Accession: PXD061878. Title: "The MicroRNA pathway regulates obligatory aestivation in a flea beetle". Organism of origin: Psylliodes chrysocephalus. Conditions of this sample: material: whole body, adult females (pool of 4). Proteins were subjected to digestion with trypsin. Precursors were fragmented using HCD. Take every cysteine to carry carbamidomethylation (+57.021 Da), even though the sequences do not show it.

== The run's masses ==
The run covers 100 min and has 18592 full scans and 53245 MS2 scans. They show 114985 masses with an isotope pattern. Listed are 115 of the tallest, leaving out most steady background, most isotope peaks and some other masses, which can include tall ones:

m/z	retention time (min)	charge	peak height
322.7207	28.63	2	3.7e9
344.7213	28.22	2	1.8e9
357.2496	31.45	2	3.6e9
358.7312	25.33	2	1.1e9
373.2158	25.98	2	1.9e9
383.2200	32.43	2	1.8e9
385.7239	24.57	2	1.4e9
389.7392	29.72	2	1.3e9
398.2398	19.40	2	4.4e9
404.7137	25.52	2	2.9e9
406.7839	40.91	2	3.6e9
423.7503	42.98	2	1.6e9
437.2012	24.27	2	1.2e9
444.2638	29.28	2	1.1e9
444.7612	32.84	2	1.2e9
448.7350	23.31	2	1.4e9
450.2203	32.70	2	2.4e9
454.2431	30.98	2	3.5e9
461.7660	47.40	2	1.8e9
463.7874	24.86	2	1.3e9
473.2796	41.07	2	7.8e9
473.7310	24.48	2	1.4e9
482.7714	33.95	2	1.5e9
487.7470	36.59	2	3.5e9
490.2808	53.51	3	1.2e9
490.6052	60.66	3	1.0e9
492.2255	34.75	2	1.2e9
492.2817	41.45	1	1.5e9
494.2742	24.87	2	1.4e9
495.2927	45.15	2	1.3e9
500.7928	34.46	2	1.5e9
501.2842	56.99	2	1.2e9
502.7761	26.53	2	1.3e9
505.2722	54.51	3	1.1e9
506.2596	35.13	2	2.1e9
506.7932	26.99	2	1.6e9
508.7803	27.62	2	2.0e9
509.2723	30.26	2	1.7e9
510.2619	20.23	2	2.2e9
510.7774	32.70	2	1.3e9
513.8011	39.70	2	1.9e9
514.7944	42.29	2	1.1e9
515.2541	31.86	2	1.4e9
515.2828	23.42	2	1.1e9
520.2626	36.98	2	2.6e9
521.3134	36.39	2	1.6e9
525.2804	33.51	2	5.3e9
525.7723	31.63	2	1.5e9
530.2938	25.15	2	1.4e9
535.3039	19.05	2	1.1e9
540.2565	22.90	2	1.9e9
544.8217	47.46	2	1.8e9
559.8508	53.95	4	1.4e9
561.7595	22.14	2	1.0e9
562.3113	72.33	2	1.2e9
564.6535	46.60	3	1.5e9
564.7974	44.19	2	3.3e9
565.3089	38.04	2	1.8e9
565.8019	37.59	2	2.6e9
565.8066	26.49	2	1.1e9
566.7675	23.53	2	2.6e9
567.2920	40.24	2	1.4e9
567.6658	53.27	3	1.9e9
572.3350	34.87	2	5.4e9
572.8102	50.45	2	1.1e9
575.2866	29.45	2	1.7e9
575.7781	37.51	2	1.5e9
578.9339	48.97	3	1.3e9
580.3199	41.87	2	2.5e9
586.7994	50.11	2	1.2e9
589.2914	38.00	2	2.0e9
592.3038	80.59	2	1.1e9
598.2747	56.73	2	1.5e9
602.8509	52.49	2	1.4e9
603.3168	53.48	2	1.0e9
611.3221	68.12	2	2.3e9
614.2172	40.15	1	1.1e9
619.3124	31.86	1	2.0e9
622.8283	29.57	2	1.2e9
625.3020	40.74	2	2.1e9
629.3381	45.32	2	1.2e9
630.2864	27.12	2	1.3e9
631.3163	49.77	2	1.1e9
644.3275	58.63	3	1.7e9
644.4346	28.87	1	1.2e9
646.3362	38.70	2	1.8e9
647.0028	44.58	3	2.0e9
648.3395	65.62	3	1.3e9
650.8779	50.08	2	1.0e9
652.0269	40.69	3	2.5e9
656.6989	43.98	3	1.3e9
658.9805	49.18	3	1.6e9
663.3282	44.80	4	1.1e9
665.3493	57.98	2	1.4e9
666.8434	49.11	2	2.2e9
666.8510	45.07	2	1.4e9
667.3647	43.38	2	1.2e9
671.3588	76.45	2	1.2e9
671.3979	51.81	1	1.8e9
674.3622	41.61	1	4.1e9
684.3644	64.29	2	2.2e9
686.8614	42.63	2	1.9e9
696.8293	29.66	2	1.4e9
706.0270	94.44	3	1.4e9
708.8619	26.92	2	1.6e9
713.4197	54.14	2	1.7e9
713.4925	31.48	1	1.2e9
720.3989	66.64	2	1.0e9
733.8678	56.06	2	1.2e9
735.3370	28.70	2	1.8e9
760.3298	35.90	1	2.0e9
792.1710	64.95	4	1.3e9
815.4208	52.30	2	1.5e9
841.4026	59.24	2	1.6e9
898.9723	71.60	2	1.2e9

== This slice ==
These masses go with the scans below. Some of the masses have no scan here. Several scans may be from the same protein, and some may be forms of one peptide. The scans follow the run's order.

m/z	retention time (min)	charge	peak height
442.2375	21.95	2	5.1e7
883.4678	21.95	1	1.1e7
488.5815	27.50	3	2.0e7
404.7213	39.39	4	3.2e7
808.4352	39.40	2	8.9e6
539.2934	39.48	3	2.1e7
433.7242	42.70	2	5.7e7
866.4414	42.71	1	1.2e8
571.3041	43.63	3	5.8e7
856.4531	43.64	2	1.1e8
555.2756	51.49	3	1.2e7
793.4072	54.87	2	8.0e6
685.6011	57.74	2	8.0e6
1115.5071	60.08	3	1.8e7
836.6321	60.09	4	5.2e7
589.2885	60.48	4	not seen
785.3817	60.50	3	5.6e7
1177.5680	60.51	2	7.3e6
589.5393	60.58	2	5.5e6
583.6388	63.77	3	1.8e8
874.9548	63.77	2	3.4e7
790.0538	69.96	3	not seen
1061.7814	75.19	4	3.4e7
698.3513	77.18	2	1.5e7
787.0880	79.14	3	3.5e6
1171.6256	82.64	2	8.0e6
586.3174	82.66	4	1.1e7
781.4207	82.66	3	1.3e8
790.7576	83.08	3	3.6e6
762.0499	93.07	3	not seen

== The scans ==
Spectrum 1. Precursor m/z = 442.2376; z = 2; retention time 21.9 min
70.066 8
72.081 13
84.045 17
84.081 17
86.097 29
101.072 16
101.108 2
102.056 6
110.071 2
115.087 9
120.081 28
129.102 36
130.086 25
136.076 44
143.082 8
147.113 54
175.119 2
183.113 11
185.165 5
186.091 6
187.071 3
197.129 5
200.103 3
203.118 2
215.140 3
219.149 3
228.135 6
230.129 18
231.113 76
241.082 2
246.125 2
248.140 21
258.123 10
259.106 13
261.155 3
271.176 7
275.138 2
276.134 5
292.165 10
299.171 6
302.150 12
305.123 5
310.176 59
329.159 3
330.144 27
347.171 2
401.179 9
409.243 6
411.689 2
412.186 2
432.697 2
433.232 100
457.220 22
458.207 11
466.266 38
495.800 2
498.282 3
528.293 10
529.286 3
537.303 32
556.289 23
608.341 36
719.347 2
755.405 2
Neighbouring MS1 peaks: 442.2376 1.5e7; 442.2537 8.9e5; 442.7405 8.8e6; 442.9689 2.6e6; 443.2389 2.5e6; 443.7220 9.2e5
Peak identities: 72.081 -> V immonium; 84.045 -> Q-NH3 immonium; 84.081 -> K-NH3 immonium; 101.072 -> a1; 101.108 -> K immonium; 115.087 -> AA-CO internal; 120.081 -> F immonium; 129.102 -> y1-H2O; 130.086 -> y1-NH3; 136.076 -> Y immonium; 143.082 -> AA internal; 147.113 -> y1; 200.103 -> AAG internal; 228.135 -> AGV internal; 248.140 -> a2; 258.123 -> b2-H2O; 259.106 -> b2-NH3; 276.134 -> b2; 292.165 -> y2-H2O; 299.171 -> AAGV internal; 310.176 -> y2; 329.159 -> b3-H2O; 330.144 -> b3-NH3; 347.171 -> b3; 401.179 -> b4-NH3; 409.243 -> y3; 433.232 -> p-H2O 2+; 457.220 -> b5-H2O; 458.207 -> b5-NH3; 466.266 -> y4; 537.303 -> y5; 556.289 -> b6-H2O; 608.341 -> y6; 719.347 -> b7-H2O; 755.405 -> y7
Top candidate: QFAAGVYK
Confidence in the match: 99%

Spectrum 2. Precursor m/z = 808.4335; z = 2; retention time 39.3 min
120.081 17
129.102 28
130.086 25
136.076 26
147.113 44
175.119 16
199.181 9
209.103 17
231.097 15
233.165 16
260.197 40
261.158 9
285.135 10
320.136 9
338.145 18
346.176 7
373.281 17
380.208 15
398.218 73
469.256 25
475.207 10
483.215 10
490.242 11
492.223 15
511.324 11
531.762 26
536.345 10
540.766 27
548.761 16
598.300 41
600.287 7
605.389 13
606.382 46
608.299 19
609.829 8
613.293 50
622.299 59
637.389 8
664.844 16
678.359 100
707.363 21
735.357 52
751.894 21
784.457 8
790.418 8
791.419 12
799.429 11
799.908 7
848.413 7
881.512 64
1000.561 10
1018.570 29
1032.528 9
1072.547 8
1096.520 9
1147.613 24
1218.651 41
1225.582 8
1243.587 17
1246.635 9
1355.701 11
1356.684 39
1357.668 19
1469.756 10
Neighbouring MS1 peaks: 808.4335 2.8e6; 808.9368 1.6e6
Peak identities: 120.081 -> F immonium; 129.102 -> y1-H2O; 130.086 -> y1-NH3; 136.076 -> Y immonium; 147.113 -> y1; 209.103 -> HA internal; 233.165 -> a2; 260.197 -> y2; 261.158 -> b2; 285.135 -> FH internal; 320.136 -> HAE-H2O internal; 338.145 -> HAE internal; 346.176 -> PFT internal; 373.281 -> y3; 380.208 -> b3-H2O; 398.218 -> b3; 469.256 -> b4; 475.207 -> HAEH internal; 490.242 -> b8 2+; 531.762 -> b9-H2O 2+; 536.345 -> y4; 540.766 -> b9 2+; 598.300 -> b5; 609.829 -> y10 2+; 613.293 -> b10-H2O 2+; 622.299 -> b10 2+; 637.389 -> y5; 678.359 -> y11 2+; 707.363 -> a6; 735.357 -> b6; 751.894 -> y12 2+; 784.457 -> y6; 799.429 -> p-H2O 2+; 881.512 -> y7; 1000.561 -> y8-H2O; 1018.570 -> y8; 1147.613 -> y9; 1218.651 -> y10; 1225.582 -> b10-H2O; 1243.587 -> b10; 1355.701 -> y11; 1356.684 -> b11; 1469.756 -> b12
Top candidate: LFHAEHPFTYLIK
Confidence in the match: 99%

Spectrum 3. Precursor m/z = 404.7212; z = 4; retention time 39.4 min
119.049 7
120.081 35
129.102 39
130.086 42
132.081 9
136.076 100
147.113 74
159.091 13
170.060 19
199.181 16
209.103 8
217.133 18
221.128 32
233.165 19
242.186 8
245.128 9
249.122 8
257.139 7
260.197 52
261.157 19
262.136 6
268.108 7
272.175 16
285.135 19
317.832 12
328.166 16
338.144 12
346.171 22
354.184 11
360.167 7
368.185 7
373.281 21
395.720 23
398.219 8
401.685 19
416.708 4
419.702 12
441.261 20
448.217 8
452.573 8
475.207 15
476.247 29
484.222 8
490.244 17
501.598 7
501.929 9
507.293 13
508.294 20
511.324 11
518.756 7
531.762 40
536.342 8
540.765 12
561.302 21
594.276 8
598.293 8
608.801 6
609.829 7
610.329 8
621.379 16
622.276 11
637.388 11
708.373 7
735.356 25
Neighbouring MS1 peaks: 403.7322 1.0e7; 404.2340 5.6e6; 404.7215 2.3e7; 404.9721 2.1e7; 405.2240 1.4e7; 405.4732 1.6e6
Same neutral mass as scan 2, in a different charge state and at about the same time. Shared peaks include that scan's b8 2+, b9 2+, y1, y2, y3, y4, y5 and y10 2+.
Peak identities: 120.081 -> F immonium; 129.102 -> y1-H2O; 130.086 -> y1-NH3; 136.076 -> Y immonium; 147.113 -> y1; 209.103 -> HA internal; 217.133 -> PF-CO internal; 221.128 -> FT-CO internal; 233.165 -> a2; 242.186 -> y2-H2O; 245.128 -> PF internal; 249.122 -> FT internal; 257.139 -> FH-CO internal; 260.197 -> y2; 261.157 -> b2; 285.135 -> FH internal; 338.144 -> HAE internal; 368.185 -> b6 2+; 373.281 -> y3; 398.219 -> b3; 416.708 -> b7 2+; 441.261 -> y7 2+; 452.573 -> y11 3+; 475.207 -> HAEH internal; 490.244 -> b8 2+; 501.598 -> y12 3+; 501.929 -> y12 3+ isotope; 531.762 -> b9-H2O 2+; 536.342 -> y4; 540.765 -> b9 2+; 598.293 -> b5; 609.829 -> y10 2+; 610.329 -> y10 2+ isotope; 637.388 -> y5; 735.356 -> b6
Top candidate: LFHAEHPFTYLIK
Confidence in the match: 99%

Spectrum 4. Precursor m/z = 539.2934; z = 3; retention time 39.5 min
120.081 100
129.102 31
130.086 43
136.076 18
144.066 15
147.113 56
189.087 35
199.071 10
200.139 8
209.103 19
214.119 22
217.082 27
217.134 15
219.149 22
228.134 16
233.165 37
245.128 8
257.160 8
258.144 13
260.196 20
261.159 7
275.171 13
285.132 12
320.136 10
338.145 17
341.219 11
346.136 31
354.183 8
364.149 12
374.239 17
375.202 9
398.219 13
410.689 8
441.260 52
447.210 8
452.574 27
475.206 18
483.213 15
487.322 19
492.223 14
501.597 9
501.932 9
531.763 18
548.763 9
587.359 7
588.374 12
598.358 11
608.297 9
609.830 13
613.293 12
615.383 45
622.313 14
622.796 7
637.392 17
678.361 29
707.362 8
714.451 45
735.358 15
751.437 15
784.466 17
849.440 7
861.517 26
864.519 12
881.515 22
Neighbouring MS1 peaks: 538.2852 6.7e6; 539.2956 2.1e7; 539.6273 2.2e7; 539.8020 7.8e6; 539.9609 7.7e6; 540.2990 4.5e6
Same neutral mass as scan 3, in a different charge state and at about the same time. The peaks in common include that scan's b6, y1, y2, y5, y7 2+, y10 2+, y11 3+ and y12 3+.
Peak identities: 120.081 -> F immonium; 129.102 -> y1-H2O; 130.086 -> y1-NH3; 136.076 -> Y immonium; 147.113 -> y1; 233.165 -> a2; 260.196 -> y2; 261.159 -> b2; 320.136 -> HAE-H2O internal; 338.145 -> HAE internal; 398.219 -> b3; 441.260 -> y7 2+; 452.574 -> y11 3+; 475.206 -> HAEH internal; 501.597 -> y12 3+; 501.932 -> y12 3+ isotope; 531.763 -> b9-H2O 2+; 609.830 -> y10 2+; 613.293 -> b10-H2O 2+; 637.392 -> y5; 678.361 -> y11 2+; 707.362 -> a6; 735.358 -> b6; 784.466 -> y6; 881.515 -> y7
Top candidate: LFHAEHPFTYLIK
Confidence in the match: 99%

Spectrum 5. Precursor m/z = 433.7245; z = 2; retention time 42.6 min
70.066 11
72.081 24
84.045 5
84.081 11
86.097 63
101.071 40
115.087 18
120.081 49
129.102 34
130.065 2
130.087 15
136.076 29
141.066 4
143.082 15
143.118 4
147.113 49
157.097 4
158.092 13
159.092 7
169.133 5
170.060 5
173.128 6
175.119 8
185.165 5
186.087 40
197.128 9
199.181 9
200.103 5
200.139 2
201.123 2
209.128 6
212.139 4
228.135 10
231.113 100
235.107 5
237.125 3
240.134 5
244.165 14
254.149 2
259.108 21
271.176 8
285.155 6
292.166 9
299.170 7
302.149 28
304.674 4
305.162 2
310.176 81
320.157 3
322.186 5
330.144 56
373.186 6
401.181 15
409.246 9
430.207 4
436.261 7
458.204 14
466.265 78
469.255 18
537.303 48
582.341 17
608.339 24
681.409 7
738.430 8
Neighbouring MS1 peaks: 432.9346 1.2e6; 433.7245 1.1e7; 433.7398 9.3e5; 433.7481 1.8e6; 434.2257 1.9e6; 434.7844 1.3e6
Relative to scan 1, the neutral mass is about 17.03 Da lighter. Recurring here: that scan's y1, y2, y3, y4, y5 and y6. Shifted by that mass: scan 1's b2 to 259.108, b3 to 330.144.
Peak identities: 72.081 -> V immonium; 84.045 -> a1; 84.081 -> K-NH3 immonium; 101.071 -> Q immonium; 115.087 -> AA-CO internal; 120.081 -> F immonium; 129.102 -> y1-H2O; 130.087 -> y1-NH3; 136.076 -> Y immonium; 143.082 -> AA internal; 147.113 -> y1; 157.097 -> GV internal; 200.103 -> AAG internal; 228.135 -> AGV internal; 231.113 -> a2; 259.108 -> b2; 292.166 -> y2-H2O; 299.170 -> AAGV internal; 302.149 -> a3; 304.674 -> y6 2+; 310.176 -> y2; 330.144 -> b3; 373.186 -> a4; 401.181 -> b4; 409.246 -> y3; 430.207 -> a5; 458.204 -> b5; 466.265 -> y4; 537.303 -> y5; 608.339 -> y6
Top candidate: [Gln->pyro-Glu]-QFAAGVYK
Confidence in the match: 99%

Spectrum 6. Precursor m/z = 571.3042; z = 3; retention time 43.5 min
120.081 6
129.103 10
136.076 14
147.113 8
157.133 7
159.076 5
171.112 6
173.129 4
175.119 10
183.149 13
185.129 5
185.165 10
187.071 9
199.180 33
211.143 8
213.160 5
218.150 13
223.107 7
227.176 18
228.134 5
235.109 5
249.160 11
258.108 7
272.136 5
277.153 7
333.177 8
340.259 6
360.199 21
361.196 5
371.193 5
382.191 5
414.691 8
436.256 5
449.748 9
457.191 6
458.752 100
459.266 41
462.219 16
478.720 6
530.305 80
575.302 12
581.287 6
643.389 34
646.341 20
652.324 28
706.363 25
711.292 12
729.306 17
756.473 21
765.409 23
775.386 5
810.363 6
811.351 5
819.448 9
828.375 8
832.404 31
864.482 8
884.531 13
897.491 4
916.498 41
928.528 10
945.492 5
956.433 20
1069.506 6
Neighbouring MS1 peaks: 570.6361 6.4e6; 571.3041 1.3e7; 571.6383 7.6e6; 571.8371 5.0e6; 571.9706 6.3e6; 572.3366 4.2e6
Peak identities: 175.119 -> y1; 272.136 -> y2-NH3; 360.199 -> y3; 457.191 -> PTEE internal; 459.266 -> y4; 530.305 -> y5; 643.389 -> y6; 711.292 -> b7-H2O; 729.306 -> b7; 756.473 -> y7; 810.363 -> b8-H2O; 811.351 -> b8-NH3; 828.375 -> b8; 884.531 -> y8; 956.433 -> b9; 1069.506 -> b10
Top candidate: APTEENSVQLLAVANR
Confidence in the match: 99%

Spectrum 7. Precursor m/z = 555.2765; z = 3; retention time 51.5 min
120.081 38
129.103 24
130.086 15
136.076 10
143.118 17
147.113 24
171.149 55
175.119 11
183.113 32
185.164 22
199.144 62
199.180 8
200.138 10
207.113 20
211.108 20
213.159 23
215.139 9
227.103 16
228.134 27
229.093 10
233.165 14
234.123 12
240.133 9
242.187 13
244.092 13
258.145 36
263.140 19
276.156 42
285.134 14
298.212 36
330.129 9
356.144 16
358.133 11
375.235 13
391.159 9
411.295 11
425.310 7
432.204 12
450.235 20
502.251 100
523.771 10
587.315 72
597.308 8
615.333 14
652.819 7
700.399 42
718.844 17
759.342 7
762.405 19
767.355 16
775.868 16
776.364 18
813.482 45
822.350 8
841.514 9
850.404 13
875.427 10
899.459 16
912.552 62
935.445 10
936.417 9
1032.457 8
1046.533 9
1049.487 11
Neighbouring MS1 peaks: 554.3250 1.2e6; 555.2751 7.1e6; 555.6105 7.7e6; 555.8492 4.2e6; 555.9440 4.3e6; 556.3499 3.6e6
Peak identities: 120.081 -> F immonium; 129.103 -> y1-H2O; 130.086 -> y1-NH3; 147.113 -> y1; 200.138 -> a2; 211.108 -> b2-NH3; 228.134 -> b2; 258.145 -> y2-H2O; 276.156 -> y2; 356.144 -> PEE internal; 358.133 -> NNE internal; 391.159 -> NEF internal; 432.204 -> FFH internal; 450.235 -> y7 2+; 502.251 -> y4; 523.771 -> y8 2+; 597.308 -> y9 2+; 615.333 -> y5; 652.819 -> y10-H2O 2+; 718.844 -> y11 2+; 762.405 -> y6; 767.355 -> y12-NH3 2+; 775.868 -> y12 2+; 776.364 -> y12 2+ isotope; 899.459 -> y7; 1032.457 -> b8-NH3; 1046.533 -> y8; 1049.487 -> b8
Top candidate: LNNEFFHFIPEEK
Confidence in the match: 99%

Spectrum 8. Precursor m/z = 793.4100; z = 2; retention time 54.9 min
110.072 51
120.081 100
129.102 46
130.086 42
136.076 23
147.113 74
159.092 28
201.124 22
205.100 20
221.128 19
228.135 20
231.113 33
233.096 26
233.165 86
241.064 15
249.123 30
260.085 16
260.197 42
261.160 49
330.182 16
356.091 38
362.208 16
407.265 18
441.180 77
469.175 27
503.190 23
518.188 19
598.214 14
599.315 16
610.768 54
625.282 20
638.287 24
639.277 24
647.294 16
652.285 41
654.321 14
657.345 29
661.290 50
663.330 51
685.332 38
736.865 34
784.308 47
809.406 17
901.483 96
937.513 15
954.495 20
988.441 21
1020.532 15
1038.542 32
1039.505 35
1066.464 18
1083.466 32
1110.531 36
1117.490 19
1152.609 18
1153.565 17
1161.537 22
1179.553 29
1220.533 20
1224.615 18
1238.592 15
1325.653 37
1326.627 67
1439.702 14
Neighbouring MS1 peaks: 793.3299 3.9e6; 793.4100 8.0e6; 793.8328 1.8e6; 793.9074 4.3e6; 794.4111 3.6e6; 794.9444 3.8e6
Peak identities: 110.072 -> H immonium; 120.081 -> F immonium; 129.102 -> y1-H2O; 130.086 -> y1-NH3; 136.076 -> Y immonium; 147.113 -> y1; 221.128 -> FT-CO internal; 231.113 -> FT-H2O internal; 233.165 -> a2; 249.123 -> FT internal; 260.197 -> y2; 261.160 -> b2; 362.208 -> b3; 407.265 -> y3; 654.321 -> y11-H2O 2+; 663.330 -> y11 2+; 685.332 -> b6; 736.865 -> y12 2+; 901.483 -> y7; 1020.532 -> y8-H2O; 1038.542 -> y8; 1153.565 -> y9; 1161.537 -> b10-H2O; 1179.553 -> b10; 1224.615 -> y10; 1325.653 -> y11; 1326.627 -> b11; 1439.702 -> b12
Top candidate: IFTADHPFSYFIK
Confidence in the match: 99%

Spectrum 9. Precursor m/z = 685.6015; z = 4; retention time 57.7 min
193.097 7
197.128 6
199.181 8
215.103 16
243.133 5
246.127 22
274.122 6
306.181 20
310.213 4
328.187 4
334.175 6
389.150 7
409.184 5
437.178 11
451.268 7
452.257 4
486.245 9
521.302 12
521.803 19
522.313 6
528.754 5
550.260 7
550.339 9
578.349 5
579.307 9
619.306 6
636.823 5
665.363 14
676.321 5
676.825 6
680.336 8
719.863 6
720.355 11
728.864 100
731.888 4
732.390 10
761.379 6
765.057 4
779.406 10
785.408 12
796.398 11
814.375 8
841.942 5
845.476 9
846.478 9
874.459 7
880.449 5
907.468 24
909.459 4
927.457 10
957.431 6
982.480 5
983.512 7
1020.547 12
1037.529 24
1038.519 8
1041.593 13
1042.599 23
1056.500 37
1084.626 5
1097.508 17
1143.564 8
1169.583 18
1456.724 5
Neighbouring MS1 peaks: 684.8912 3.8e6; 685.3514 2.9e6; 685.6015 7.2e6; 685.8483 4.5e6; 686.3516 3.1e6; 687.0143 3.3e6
Peak identities: 215.103 -> DV internal; 243.133 -> EL internal; 437.178 -> PSDH internal; 451.268 -> y3; 486.245 -> y12 3+; 528.754 -> b9 2+; 550.260 -> PSDHI internal; 550.339 -> y4; 579.307 -> y9 2+; 636.823 -> y10 2+; 665.363 -> y5; 680.336 -> y11 2+; 719.863 -> y12-H2O 2+; 720.355 -> y12-NH3 2+; 728.864 -> y12 2+; 779.406 -> y6; 785.408 -> y13 2+; 814.375 -> b7; 841.942 -> y14 2+; 880.449 -> y22 3+; 907.468 -> y7; 909.459 -> b8-H2O; 927.457 -> b8; 1020.547 -> y8; 1037.529 -> b18 2+; 1056.500 -> b9; 1169.583 -> b10; 1456.724 -> y12
Top candidate: VAEFHTELELLPSDHIQNDVYIR picked at isotope +1
Confidence in the match: 99%

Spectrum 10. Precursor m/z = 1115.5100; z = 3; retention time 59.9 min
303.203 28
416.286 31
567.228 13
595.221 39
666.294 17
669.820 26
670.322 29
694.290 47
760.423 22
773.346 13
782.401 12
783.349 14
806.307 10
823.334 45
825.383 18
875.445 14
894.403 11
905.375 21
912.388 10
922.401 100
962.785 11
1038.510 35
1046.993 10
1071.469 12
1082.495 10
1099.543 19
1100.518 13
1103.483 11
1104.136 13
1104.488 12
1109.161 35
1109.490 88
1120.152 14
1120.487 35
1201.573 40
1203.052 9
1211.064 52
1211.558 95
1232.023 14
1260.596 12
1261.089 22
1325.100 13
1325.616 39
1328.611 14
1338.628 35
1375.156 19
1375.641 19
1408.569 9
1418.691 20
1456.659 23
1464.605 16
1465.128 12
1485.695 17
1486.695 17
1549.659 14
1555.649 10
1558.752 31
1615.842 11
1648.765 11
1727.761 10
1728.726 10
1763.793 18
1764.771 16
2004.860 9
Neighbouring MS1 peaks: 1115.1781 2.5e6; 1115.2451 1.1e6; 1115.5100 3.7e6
Peak identities: 303.203 -> y3; 416.286 -> y4; 567.228 -> a5; 595.221 -> b5; 666.294 -> a6; 669.820 -> y11 2+; 670.322 -> y11 2+ isotope; 694.290 -> b6; 760.423 -> y7; 806.307 -> b7-NH3; 823.334 -> b7; 875.445 -> y8; 894.403 -> a8; 905.375 -> b8-NH3; 922.401 -> b8; 1038.510 -> y9; 1071.469 -> b18 2+; 1103.483 -> b10-NH3; 1104.488 -> b10-NH3 isotope; 1109.161 -> p-NH3 3+; 1109.490 -> p-NH3 3+ isotope; 1201.573 -> y10; 1211.064 -> y20 2+; 1211.558 -> y20 2+ isotope; 1260.596 -> y21 2+; 1261.089 -> y21 2+ isotope; 1325.100 -> y22 2+; 1338.628 -> y11; 1485.695 -> y12; 1486.695 -> y12 isotope; 1648.765 -> y13; 1763.793 -> y14; 2004.860 -> b17
Top candidate: NNNDHVEVPTMSQIDYFHYYDNTELGVK picked at isotope +2
Confidence in the match: 95%

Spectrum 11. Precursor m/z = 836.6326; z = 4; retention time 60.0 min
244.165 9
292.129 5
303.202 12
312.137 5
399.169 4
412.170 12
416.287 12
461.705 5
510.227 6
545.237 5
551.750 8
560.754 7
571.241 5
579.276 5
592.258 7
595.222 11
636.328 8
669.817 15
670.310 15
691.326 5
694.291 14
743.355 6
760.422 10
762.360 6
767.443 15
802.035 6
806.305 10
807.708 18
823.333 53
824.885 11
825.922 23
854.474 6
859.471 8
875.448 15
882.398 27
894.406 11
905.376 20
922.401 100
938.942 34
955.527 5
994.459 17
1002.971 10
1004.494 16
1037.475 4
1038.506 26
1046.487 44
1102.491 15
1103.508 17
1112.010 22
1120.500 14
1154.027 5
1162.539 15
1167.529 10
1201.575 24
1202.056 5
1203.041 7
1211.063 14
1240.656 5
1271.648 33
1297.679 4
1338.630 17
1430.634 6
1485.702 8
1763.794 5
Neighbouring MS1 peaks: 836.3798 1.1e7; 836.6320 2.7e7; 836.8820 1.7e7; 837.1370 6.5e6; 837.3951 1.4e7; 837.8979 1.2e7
Peak identities: 303.202 -> y3; 412.170 -> b7 2+; 416.287 -> y4; 461.705 -> b8 2+; 510.227 -> b9 2+; 545.237 -> PTMSQ internal; 551.750 -> b10-H2O 2+; 560.754 -> b10 2+; 595.222 -> b5; 669.817 -> y11 2+; 694.291 -> b6; 743.355 -> y12 2+; 760.422 -> y7; 806.305 -> b7-NH3; 807.708 -> y20 3+; 823.333 -> b7; 824.885 -> y13 2+; 875.448 -> y8; 882.398 -> y14 2+; 894.406 -> a8; 905.376 -> b8-NH3; 922.401 -> b8; 938.942 -> y15 2+; 994.459 -> y16-NH3 2+; 1002.971 -> y16 2+; 1037.475 -> y17-H2O 2+; 1038.506 -> y9; 1046.487 -> y17 2+; 1102.491 -> b10-H2O; 1112.010 -> y18 2+; 1120.500 -> b10; 1154.027 -> y19-NH3 2+; 1162.539 -> y19 2+; 1201.575 -> y10; 1202.056 -> y20-H2O 2+; 1211.063 -> y20 2+; 1338.630 -> y11; 1485.702 -> y12; 1763.794 -> y14
Top candidate: NNNDHVEVPTMSQIDYFHYYDNTELGVK picked at isotope +1
Confidence in the match: 99%

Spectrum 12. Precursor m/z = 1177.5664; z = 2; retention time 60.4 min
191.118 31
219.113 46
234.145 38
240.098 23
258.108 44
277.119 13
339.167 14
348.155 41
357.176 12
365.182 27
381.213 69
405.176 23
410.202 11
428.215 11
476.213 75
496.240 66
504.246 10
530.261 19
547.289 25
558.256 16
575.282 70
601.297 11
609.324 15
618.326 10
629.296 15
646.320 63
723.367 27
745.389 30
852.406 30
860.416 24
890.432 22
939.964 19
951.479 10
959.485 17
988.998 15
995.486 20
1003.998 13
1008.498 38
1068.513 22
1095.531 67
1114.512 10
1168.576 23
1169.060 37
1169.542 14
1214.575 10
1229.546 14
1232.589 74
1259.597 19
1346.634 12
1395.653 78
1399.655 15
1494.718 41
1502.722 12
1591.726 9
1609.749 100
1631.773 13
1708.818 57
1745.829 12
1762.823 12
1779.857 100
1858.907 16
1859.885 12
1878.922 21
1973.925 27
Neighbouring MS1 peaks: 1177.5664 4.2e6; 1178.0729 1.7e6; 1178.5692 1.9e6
Peak identities: 191.118 -> a2; 219.113 -> b2; 234.145 -> y2; 240.098 -> EQ-H2O internal; 258.108 -> EQ internal; 277.119 -> FE internal; 339.167 -> EQV-H2O internal; 348.155 -> b3; 357.176 -> EQV internal; 381.213 -> y3; 405.176 -> FEQ internal; 428.215 -> EQVA internal; 476.213 -> b4; 496.240 -> y4; 504.246 -> FEQV internal; 547.289 -> a5; 558.256 -> b5-NH3; 575.282 -> b5; 609.324 -> y5; 618.326 -> a6; 629.296 -> b6-NH3; 646.320 -> b6; 723.367 -> y6; 745.389 -> b7; 852.406 -> y7; 860.416 -> b8; 890.432 -> y16 2+; 939.964 -> y17 2+; 951.479 -> y8; 959.485 -> b9; 995.486 -> y18-NH3 2+; 1003.998 -> y18 2+; 1008.498 -> y9; 1068.513 -> y19 2+; 1095.531 -> y10; 1169.060 -> p-NH3 2+; 1214.575 -> y11-H2O; 1232.589 -> y11; 1259.597 -> b11; 1346.634 -> b12; 1395.653 -> y12; 1494.718 -> y13; 1502.722 -> b14; 1591.726 -> y14-H2O; 1609.749 -> y14; 1631.773 -> b15; 1708.818 -> y15; 1762.823 -> y16-NH3; 1779.857 -> y16; 1858.907 -> b17; 1878.922 -> y17; 1973.925 -> b18
Top candidate: AFEQVAVDVYHSGVENIDFSK
Confidence in the match: 99%

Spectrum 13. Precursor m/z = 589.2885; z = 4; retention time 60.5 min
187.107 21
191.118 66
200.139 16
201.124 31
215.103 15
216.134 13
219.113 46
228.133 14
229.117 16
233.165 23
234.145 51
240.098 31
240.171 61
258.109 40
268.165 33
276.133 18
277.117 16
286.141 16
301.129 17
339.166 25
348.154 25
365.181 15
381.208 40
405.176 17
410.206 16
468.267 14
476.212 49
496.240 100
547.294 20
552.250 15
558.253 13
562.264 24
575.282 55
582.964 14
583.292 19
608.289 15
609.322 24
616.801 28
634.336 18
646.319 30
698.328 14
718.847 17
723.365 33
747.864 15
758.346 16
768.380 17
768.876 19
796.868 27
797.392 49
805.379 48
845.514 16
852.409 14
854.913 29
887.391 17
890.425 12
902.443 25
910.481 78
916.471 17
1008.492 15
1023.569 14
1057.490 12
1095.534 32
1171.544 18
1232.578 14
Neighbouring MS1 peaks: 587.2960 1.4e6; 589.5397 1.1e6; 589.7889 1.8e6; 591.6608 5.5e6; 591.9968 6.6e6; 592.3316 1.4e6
The same neutral mass as scan 12, at another charge and at about the same time. The peaks in common include that scan's y4, y5, y6, y7, y9, y10, y11 and y16 2+.
Peak identities: 187.107 -> VD-CO internal; 191.118 -> a2; 200.139 -> QV-CO internal; 201.124 -> VE-CO internal; 215.103 -> VD internal; 216.134 -> y2-H2O; 219.113 -> b2; 228.133 -> QV internal; 229.117 -> VE internal; 234.145 -> y2; 240.098 -> EQ-H2O internal; 258.109 -> EQ internal; 277.117 -> FE internal; 286.141 -> AVD internal; 301.129 -> YH internal; 348.154 -> b3; 381.208 -> y3; 405.176 -> FEQ internal; 476.212 -> b4; 496.240 -> y4; 558.253 -> b5-NH3; 575.282 -> b5; 608.289 -> y11-NH3 2+; 609.322 -> y5; 616.801 -> y11 2+; 646.319 -> b6; 698.328 -> y12 2+; 723.365 -> y6; 747.864 -> y13 2+; 796.868 -> y14-NH3 2+; 805.379 -> y14 2+; 852.409 -> y7; 854.913 -> y15 2+; 890.425 -> y16 2+; 1008.492 -> y9; 1095.534 -> y10; 1232.578 -> y11
Top candidate: AFEQVAVDVYHSGVENIDFSK
Confidence in the match: 99%

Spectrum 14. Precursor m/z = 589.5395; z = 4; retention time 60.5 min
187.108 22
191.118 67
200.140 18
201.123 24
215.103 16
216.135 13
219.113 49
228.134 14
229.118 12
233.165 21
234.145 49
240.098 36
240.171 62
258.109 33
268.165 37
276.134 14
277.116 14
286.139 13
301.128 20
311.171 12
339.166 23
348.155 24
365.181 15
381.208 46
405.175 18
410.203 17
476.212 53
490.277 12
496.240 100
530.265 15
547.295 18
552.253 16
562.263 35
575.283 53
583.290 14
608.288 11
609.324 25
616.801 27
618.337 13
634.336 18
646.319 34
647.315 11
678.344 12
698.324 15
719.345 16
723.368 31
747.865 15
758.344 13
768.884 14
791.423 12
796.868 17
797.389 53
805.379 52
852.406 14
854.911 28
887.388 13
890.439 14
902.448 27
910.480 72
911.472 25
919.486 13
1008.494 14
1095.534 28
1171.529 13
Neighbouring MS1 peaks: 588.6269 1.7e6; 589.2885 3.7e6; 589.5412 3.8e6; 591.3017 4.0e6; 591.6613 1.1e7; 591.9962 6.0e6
Peak identities: 187.108 -> VD-CO internal; 191.118 -> a2; 200.140 -> QV-CO internal; 201.123 -> VE-CO internal; 215.103 -> VD internal; 216.135 -> y2-H2O; 219.113 -> b2; 228.134 -> QV internal; 229.118 -> VE internal; 234.145 -> y2; 240.098 -> EQ-H2O internal; 258.109 -> EQ internal; 277.116 -> FE internal; 286.139 -> AVD internal; 301.128 -> YH internal; 348.155 -> b3; 405.175 -> FEQ internal; 476.212 -> b4; 496.240 -> y4; 575.283 -> b5; 608.288 -> y11-NH3 2+; 609.324 -> y5; 616.801 -> y11 2+; 646.319 -> b6; 698.324 -> y12 2+; 723.368 -> y6; 747.865 -> y13 2+; 796.868 -> y14-NH3 2+; 805.379 -> y14 2+; 852.406 -> y7; 854.911 -> y15 2+; 890.439 -> y16 2+; 1008.494 -> y9; 1095.534 -> y10
Top candidate: AFEQVAVDVYHSGVENIDFSK picked at isotope +1
Confidence in the match: 99%

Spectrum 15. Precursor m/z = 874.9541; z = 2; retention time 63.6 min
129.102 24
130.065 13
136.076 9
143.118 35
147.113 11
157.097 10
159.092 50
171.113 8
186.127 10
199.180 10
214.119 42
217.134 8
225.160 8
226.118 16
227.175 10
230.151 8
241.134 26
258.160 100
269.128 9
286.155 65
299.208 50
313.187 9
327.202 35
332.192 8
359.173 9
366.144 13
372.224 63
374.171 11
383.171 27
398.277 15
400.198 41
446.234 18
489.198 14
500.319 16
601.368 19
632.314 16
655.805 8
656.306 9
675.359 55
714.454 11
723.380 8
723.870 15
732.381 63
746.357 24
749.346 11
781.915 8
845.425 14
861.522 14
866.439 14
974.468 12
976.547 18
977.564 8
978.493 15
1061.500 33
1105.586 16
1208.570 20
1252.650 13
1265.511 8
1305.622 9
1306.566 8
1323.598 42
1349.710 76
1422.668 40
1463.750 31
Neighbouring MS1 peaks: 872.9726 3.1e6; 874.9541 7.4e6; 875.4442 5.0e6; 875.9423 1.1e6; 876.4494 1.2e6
Peak identities: 129.102 -> y1-H2O; 147.113 -> y1; 159.092 -> W immonium; 226.118 -> PQ internal; 230.151 -> TK internal; 258.160 -> a2; 286.155 -> b2; 359.173 -> NPF internal; 372.224 -> y3; 374.171 -> PFE internal; 383.171 -> b3-NH3; 400.198 -> b3; 489.198 -> PFED internal; 500.319 -> y4; 601.368 -> y5; 675.359 -> y11 2+; 714.454 -> y6; 723.380 -> y12-H2O 2+; 723.870 -> y12-NH3 2+; 732.381 -> y12 2+; 749.346 -> PFEDFL internal; 781.915 -> y13 2+; 861.522 -> y7; 866.439 -> p-NH3 2+; 976.547 -> y8; 1105.586 -> y9; 1252.650 -> y10; 1349.710 -> y11; 1463.750 -> y12
Top candidate: WVNPFEDFLTKPQK
Confidence in the match: 99%
Probable co-eluting peptide: GVGIVDFSEVNWNNAK, charge 2, m/z 874.93; its peaks: 157.097 -> b2; 214.119 -> b3; 327.202 -> b4; 332.192 -> y3; 446.234 -> y4; 632.314 -> y5; 746.357 -> y6; 845.425 -> y7; 974.468 -> y8; 1061.500 -> y9; 1208.570 -> y10; 1323.598 -> y11; 1422.668 -> y12

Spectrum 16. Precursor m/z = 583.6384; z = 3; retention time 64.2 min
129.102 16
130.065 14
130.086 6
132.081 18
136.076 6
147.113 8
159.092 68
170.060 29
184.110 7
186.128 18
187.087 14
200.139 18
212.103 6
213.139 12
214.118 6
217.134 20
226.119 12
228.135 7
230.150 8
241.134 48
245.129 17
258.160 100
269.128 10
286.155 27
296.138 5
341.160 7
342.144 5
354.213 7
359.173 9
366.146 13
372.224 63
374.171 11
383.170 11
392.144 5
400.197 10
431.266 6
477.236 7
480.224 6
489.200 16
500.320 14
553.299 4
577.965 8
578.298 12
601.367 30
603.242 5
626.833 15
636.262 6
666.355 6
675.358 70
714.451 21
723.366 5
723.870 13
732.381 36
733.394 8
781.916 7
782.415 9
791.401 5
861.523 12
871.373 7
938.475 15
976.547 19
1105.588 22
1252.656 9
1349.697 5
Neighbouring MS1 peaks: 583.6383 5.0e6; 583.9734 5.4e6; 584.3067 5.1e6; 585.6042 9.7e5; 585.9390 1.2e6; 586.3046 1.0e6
The same neutral mass as scan 15, in a different charge state. Recurring here: scan 15's y6, y7, y8, y9, y10, y11 2+, y12 2+ and y13 2+.
Peak identities: 129.102 -> y1-H2O; 130.086 -> y1-NH3; 147.113 -> y1; 159.092 -> W immonium; 184.110 -> NP-CO internal; 212.103 -> NP internal; 214.118 -> VN internal; 217.134 -> PF-CO internal; 226.119 -> PQ internal; 230.150 -> TK internal; 245.129 -> PF internal; 258.160 -> a2; 286.155 -> b2; 354.213 -> y3-H2O; 359.173 -> NPF internal; 372.224 -> y3; 374.171 -> PFE internal; 383.170 -> b3-NH3; 392.144 -> FED internal; 400.197 -> b3; 431.266 -> y7 2+; 477.236 -> DFLT internal; 480.224 -> b4-NH3; 489.200 -> PFED internal; 500.320 -> y4; 553.299 -> y9 2+; 577.965 -> p-NH3 3+; 578.298 -> p-NH3 3+ isotope; 601.367 -> y5; 626.833 -> y10 2+; 636.262 -> PFEDF internal; 666.355 -> y11-H2O 2+; 675.358 -> y11 2+; 714.451 -> y6; 723.870 -> y12-NH3 2+; 732.381 -> y12 2+; 781.916 -> y13 2+; 782.415 -> y13 2+ isotope; 861.523 -> y7; 976.547 -> y8; 1105.588 -> y9; 1252.656 -> y10
Top candidate: WVNPFEDFLTKPQK
Confidence in the match: 99%

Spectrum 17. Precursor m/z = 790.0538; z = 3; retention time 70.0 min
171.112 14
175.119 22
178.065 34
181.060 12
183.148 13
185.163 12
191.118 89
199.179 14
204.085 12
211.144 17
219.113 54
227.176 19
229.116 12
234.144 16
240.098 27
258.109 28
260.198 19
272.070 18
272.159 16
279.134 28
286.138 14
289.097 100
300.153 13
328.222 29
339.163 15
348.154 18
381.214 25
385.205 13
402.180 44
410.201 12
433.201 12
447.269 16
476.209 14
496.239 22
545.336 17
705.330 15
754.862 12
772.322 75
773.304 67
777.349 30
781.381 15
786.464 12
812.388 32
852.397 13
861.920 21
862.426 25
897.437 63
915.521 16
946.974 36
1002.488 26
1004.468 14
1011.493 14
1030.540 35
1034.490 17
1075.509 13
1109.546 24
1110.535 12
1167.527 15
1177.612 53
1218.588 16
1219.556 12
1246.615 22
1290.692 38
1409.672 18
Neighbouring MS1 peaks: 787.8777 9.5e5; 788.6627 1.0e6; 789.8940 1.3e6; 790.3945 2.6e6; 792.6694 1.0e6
Peak identities: 191.118 -> a2; 219.113 -> b2; 234.144 -> y2; 286.138 -> AVD internal; 300.153 -> GVE[Methyl] internal; 348.154 -> b3; 381.214 -> y3; 385.205 -> VAVD internal; 476.209 -> b4; 496.239 -> y4; 705.330 -> y12 2+; 754.862 -> y13 2+; 812.388 -> y14 2+; 861.920 -> y15 2+; 862.426 -> y15 2+ isotope; 897.437 -> y16 2+; 946.974 -> y17 2+; 1002.488 -> y18-NH3 2+; 1075.509 -> y19 2+; 1109.546 -> y10; 1246.615 -> y11; 1409.672 -> y12
Top candidate: AFEQVAVDVYHSGVE[Methyl]NIDFSK
Confidence in the match: 50%

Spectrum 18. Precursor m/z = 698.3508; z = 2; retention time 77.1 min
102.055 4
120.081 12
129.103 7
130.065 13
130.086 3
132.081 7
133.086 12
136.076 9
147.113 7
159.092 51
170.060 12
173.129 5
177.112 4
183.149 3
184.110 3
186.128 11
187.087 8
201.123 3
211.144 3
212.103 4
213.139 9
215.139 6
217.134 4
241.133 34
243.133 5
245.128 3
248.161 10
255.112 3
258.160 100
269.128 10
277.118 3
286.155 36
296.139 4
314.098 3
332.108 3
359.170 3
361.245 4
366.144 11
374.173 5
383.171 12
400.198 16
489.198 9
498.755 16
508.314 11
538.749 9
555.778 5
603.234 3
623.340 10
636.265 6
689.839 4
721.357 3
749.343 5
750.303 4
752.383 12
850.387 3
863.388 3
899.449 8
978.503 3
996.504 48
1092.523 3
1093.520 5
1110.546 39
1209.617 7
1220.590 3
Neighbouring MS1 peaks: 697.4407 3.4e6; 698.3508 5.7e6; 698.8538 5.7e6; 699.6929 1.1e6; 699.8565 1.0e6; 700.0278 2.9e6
Compared with scan 16, this peptide measures about 353.21 Da lighter. Shared peaks include scan 16's b2, b3 and y1. Shifted by that mass: scan 16's y5 to 248.161 (y2 here), y6 to 361.245 (y3 here), y7 to 508.314 (y4 here), y8 to 623.340 (y5 here), y9 to 752.383 (y6 here).
Peak identities: 102.055 -> E immonium; 120.081 -> F immonium; 129.103 -> y1-H2O; 130.086 -> y1-NH3; 147.113 -> y1; 159.092 -> W immonium; 184.110 -> NP-CO internal; 212.103 -> NP internal; 215.139 -> LT internal; 217.134 -> PF-CO internal; 245.128 -> PF internal; 248.161 -> y2; 258.160 -> a2; 277.118 -> FE internal; 286.155 -> b2; 359.170 -> NPF internal; 361.245 -> y3; 374.173 -> PFE internal; 383.171 -> b3-NH3; 400.198 -> b3; 489.198 -> PFED internal; 498.755 -> y8 2+; 508.314 -> y4; 555.778 -> y9 2+; 623.340 -> y5; 636.265 -> PFEDF internal; 689.839 -> p-NH3 2+; 752.383 -> y6; 899.449 -> y7; 996.504 -> y8; 1093.520 -> y9-NH3; 1110.546 -> y9; 1209.617 -> y10
Top candidate: WVNPFEDFLTK
Confidence in the match: 99%

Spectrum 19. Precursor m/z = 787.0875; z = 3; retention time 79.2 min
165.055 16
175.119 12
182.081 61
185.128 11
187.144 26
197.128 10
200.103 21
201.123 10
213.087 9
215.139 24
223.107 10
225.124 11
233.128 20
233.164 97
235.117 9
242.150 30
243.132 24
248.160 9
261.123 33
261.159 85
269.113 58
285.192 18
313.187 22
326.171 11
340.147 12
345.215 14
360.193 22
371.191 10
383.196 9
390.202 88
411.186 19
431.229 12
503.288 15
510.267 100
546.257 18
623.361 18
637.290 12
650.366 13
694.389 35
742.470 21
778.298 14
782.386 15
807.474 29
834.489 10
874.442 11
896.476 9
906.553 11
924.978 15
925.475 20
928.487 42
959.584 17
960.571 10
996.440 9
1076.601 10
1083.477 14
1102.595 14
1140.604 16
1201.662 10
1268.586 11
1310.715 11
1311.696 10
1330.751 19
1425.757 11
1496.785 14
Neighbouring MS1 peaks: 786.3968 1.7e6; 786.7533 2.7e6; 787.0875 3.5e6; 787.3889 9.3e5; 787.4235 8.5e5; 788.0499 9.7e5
Peak identities: 185.128 -> IA internal; 201.123 -> LS internal; 215.139 -> LE-CO internal; 225.124 -> LE-H2O internal; 233.128 -> PY-CO internal; 233.164 -> a2; 243.132 -> LE internal; 261.123 -> PY internal; 261.159 -> b2; 360.193 -> PYV internal; 390.202 -> b3; 431.229 -> PYVA internal; 503.288 -> b4; 510.267 -> y4; 546.257 -> PYVAD internal; 623.361 -> y5; 694.389 -> y6; 807.474 -> y7; 906.553 -> y8; 928.487 -> y17 2+; 1140.604 -> y10; 1310.715 -> y12; 1425.757 -> y13; 1496.785 -> y14
Top candidate: FLELPYVADGLSM[Oxidation]VIALPHEK picked at isotope +1
Confidence in the match: 99%

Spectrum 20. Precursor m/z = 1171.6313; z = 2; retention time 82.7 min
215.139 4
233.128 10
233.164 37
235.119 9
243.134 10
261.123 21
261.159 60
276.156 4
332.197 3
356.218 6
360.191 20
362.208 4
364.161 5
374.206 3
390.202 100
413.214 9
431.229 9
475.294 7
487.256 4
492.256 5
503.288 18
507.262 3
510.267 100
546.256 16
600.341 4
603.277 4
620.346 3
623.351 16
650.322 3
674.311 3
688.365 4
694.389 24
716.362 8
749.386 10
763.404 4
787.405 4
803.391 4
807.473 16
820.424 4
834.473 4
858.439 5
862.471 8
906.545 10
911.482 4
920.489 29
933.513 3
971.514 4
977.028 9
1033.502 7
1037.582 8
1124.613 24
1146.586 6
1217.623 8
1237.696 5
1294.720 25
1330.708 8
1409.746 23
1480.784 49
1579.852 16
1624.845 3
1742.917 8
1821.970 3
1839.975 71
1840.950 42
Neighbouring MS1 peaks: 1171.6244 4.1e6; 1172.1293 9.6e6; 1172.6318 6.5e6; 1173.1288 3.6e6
Peak identities: 215.139 -> LE-CO internal; 233.128 -> PY-CO internal; 233.164 -> a2; 235.119 -> PH internal; 243.134 -> LE internal; 261.123 -> PY internal; 261.159 -> b2; 276.156 -> y2; 356.218 -> LEL internal; 360.191 -> PYV internal; 362.208 -> a3; 364.161 -> PHE internal; 374.206 -> LPY internal; 390.202 -> b3; 413.214 -> y3; 431.229 -> PYVA internal; 475.294 -> a4; 492.256 -> y4-H2O; 503.288 -> b4; 510.267 -> y4; 546.256 -> PYVAD internal; 600.341 -> b5; 603.277 -> PYVADG internal; 623.351 -> y5; 694.389 -> y6; 763.404 -> b6; 807.473 -> y7; 834.473 -> a7; 862.471 -> b7; 906.545 -> y8; 911.482 -> y17-H2O 2+; 920.489 -> y17 2+; 933.513 -> b8; 977.028 -> y18 2+; 1037.582 -> y9; 1124.613 -> y10; 1237.696 -> y11; 1294.720 -> y12; 1409.746 -> y13; 1480.784 -> y14; 1579.852 -> y15; 1742.917 -> y16; 1821.970 -> y17-H2O; 1839.975 -> y17
Top candidate: FLELPYVADGLSMVIALPHEK
Confidence in the match: 99%

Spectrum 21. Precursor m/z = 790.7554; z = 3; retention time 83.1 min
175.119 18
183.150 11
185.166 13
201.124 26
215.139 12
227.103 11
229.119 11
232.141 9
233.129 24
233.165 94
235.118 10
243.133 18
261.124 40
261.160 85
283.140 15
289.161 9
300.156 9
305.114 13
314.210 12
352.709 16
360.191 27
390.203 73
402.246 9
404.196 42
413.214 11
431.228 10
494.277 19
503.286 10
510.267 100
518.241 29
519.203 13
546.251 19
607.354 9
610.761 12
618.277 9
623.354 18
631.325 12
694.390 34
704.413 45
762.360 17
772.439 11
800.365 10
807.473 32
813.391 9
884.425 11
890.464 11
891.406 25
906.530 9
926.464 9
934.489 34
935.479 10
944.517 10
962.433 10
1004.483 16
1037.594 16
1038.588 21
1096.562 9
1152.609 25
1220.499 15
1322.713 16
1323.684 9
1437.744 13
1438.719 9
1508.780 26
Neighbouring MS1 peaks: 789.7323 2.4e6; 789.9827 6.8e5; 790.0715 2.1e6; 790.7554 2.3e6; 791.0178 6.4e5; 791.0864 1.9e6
Relative to scan 20, the neutral mass is about 28.00 Da heavier. The peaks in common include scan 20's b2, b3, b4, y3, y4, y5, y6 and y7. Moved by the same mass, divided by the ion's charge: scan 20's y10 to 1152.609, y12 to 1322.713, y13 to 1437.744, y14 to 1508.780, y17 2+ to 934.489.
Peak identities: 201.124 -> LS[Formyl]-CO internal; 215.139 -> LE-CO internal; 229.119 -> LS[Formyl] internal; 233.129 -> PY-CO internal; 233.165 -> a2; 235.118 -> PH internal; 243.133 -> LE internal; 261.124 -> PY internal; 261.160 -> b2; 360.191 -> PYV internal; 390.203 -> b3; 413.214 -> y3; 431.228 -> PYVA internal; 503.286 -> b4; 510.267 -> y4; 623.354 -> y5; 694.390 -> y6; 807.473 -> y7; 934.489 -> y17 2+; 1152.609 -> y10; 1322.713 -> y12; 1437.744 -> y13; 1508.780 -> y14
Top candidate: FLELPYVADGLS[Formyl]MVIALPHEK
Confidence in the match: 90%

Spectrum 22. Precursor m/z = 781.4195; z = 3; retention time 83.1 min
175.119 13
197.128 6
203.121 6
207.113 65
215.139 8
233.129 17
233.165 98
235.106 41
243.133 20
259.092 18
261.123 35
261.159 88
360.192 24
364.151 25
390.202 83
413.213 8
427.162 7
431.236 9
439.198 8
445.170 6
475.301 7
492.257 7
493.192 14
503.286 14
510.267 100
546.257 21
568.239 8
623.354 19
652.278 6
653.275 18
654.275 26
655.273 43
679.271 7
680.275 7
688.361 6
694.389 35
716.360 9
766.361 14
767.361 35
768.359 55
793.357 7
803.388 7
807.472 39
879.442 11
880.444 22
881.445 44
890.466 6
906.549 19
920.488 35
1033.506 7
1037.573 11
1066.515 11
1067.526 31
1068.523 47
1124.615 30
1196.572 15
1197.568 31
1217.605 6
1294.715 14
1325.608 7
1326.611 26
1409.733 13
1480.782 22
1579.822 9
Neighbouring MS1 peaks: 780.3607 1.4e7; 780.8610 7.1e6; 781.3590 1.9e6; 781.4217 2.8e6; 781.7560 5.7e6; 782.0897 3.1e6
The same neutral mass as scan 20, in a different charge state and at about the same time. Recurring here: scan 20's y7, y8, y9, y10, y12, y13, y14 and y17 2+.
Peak identities: 207.113 -> y3 2+; 215.139 -> LE-CO internal; 233.129 -> PY-CO internal; 233.165 -> a2; 243.133 -> LE internal; 261.123 -> PY internal; 261.159 -> b2; 360.192 -> PYV internal; 390.202 -> b3; 413.213 -> y3; 492.257 -> y4-H2O; 503.286 -> b4; 510.267 -> y4; 546.257 -> PYVAD internal; 623.354 -> y5; 694.389 -> y6; 807.472 -> y7; 906.549 -> y8; 920.488 -> y17 2+; 1037.573 -> y9; 1124.615 -> y10; 1294.715 -> y12; 1409.733 -> y13; 1480.782 -> y14
Top candidate: FLELPYVADGLSMVIALPHEK
Confidence in the match: 99%

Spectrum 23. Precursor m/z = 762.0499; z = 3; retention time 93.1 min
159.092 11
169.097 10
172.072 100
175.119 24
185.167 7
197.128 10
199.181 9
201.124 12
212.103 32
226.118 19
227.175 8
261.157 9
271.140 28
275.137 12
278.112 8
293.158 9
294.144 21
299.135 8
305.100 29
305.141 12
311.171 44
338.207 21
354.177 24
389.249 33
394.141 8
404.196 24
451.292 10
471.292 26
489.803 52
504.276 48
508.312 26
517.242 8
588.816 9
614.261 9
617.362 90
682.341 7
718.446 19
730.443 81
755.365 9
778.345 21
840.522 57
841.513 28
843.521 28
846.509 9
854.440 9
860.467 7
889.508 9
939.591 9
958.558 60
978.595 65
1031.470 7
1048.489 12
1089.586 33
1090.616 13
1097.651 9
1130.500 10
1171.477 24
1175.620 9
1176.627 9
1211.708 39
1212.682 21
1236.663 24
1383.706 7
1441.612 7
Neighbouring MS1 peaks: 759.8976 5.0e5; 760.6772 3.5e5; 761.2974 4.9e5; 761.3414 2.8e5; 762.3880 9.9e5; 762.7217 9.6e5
Peak identities: 172.072 -> b2; 175.119 -> y1; 271.140 -> b3; 311.171 -> NVP internal; 354.177 -> PAAN internal; 389.249 -> y3; 394.141 -> FMD internal; 504.276 -> y4; 517.242 -> PAANY internal; 617.362 -> y5; 730.443 -> y6; 843.521 -> y7; 958.558 -> y8; 1031.470 -> b10-NH3; 1048.489 -> b10; 1089.586 -> y9; 1236.663 -> y10; 1441.612 -> b13
Top candidate: GNVPAANYNFFMDILLDTIR
Confidence in the match: 99%

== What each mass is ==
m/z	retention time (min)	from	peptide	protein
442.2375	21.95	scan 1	QFAAGVYK	Serpin domain-containing protein (A0A9P0GFL0)
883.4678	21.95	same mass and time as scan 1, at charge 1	QFAAGVYK	Serpin domain-containing protein (A0A9P0GFL0)
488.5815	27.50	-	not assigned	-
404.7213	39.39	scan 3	LFHAEHPFTYLIK	a variant or close relative of Serpin domain-containing protein (A0A9P0GFL0)
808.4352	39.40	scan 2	LFHAEHPFTYLIK	a variant or close relative of Serpin domain-containing protein (A0A9P0GFL0)
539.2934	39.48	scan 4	LFHAEHPFTYLIK	a variant or close relative of Serpin domain-containing protein (A0A9P0GFL0)
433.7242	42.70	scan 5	[Gln->pyro-Glu]-QFAAGVYK	Serpin domain-containing protein (A0A9P0GFL0)
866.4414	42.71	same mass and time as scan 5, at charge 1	[Gln->pyro-Glu]-QFAAGVYK	Serpin domain-containing protein (A0A9P0GFL0)
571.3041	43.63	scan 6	APTEENSVQLLAVANR	Serpin domain-containing protein (A0A9P0GFL0)
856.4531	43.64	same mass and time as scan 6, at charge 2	APTEENSVQLLAVANR	Serpin domain-containing protein (A0A9P0GFL0)
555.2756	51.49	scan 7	LNNEFFHFIPEEK	26S proteasome non-ATPase regulatory subunit 8 (A0A9P0G6P7)
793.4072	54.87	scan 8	IFTADHPFSYFIK	a variant or close relative of Serpin domain-containing protein (A0A9P0GFL0)
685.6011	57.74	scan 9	VAEFHTELELLPSDHIQNDVYIR picked at isotope +1	26S proteasome non-ATPase regulatory subunit 8 (A0A9P0G6P7)
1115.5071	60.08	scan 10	NNNDHVEVPTMSQIDYFHYYDNTELGVK picked at isotope +2	Serpin domain-containing protein (A0A9P0GFL0)
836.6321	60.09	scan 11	NNNDHVEVPTMSQIDYFHYYDNTELGVK picked at isotope +1	Serpin domain-containing protein (A0A9P0GFL0)
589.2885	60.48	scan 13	AFEQVAVDVYHSGVENIDFSK	Serpin domain-containing protein (A0A9P0GFL0)
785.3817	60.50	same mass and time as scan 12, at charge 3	AFEQVAVDVYHSGVENIDFSK	Serpin domain-containing protein (A0A9P0GFL0)
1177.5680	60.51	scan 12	AFEQVAVDVYHSGVENIDFSK	Serpin domain-containing protein (A0A9P0GFL0)
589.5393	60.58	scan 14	AFEQVAVDVYHSGVENIDFSK picked at isotope +1	Serpin domain-containing protein (A0A9P0GFL0)
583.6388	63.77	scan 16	WVNPFEDFLTKPQK	Serpin domain-containing protein (A0A9P0GFL0)
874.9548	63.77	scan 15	WVNPFEDFLTKPQK	Serpin domain-containing protein (A0A9P0GFL0)
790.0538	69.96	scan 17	AFEQVAVDVYHSGVE[Methyl]NIDFSK (only a guess)	Serpin domain-containing protein (A0A9P0GFL0), if the peptide is right
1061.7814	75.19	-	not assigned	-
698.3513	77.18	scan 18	WVNPFEDFLTK	Serpin domain-containing protein (A0A9P0GFL0)
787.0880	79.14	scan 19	FLELPYVADGLSM[Oxidation]VIALPHEK picked at isotope +1	Serpin domain-containing protein (A0A9P0GFL0)
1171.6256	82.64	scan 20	FLELPYVADGLSMVIALPHEK	Serpin domain-containing protein (A0A9P0GFL0)
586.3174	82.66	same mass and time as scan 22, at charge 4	FLELPYVADGLSMVIALPHEK	Serpin domain-containing protein (A0A9P0GFL0)
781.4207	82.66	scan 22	FLELPYVADGLSMVIALPHEK	Serpin domain-containing protein (A0A9P0GFL0)
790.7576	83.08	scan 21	FLELPYVADGLS[Formyl]MVIALPHEK	Serpin domain-containing protein (A0A9P0GFL0)
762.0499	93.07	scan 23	GNVPAANYNFFMDILLDTIR	26S proteasome non-ATPase regulatory subunit 8 (A0A9P0G6P7)

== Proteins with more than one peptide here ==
- Scans 1, 2, 3, 4, 5, 6, 8, 10, 11, 12, 13, 14, 15, 16, 18, 19, 20, 21 and 22: 9 peptides of Serpin domain-containing protein (PSYICH_LOCUS8965, A0A9P0GFL0) or of its close relatives. Scan 17 may belong here too.
- Scans 7, 9 and 23: 3 peptides of 26S proteasome non-ATPase regulatory subunit 8 (PSYICH_LOCUS3284, A0A9P0G6P7). These scans cover residues 121-143, 165-184 and 230-242 of its 267 residues.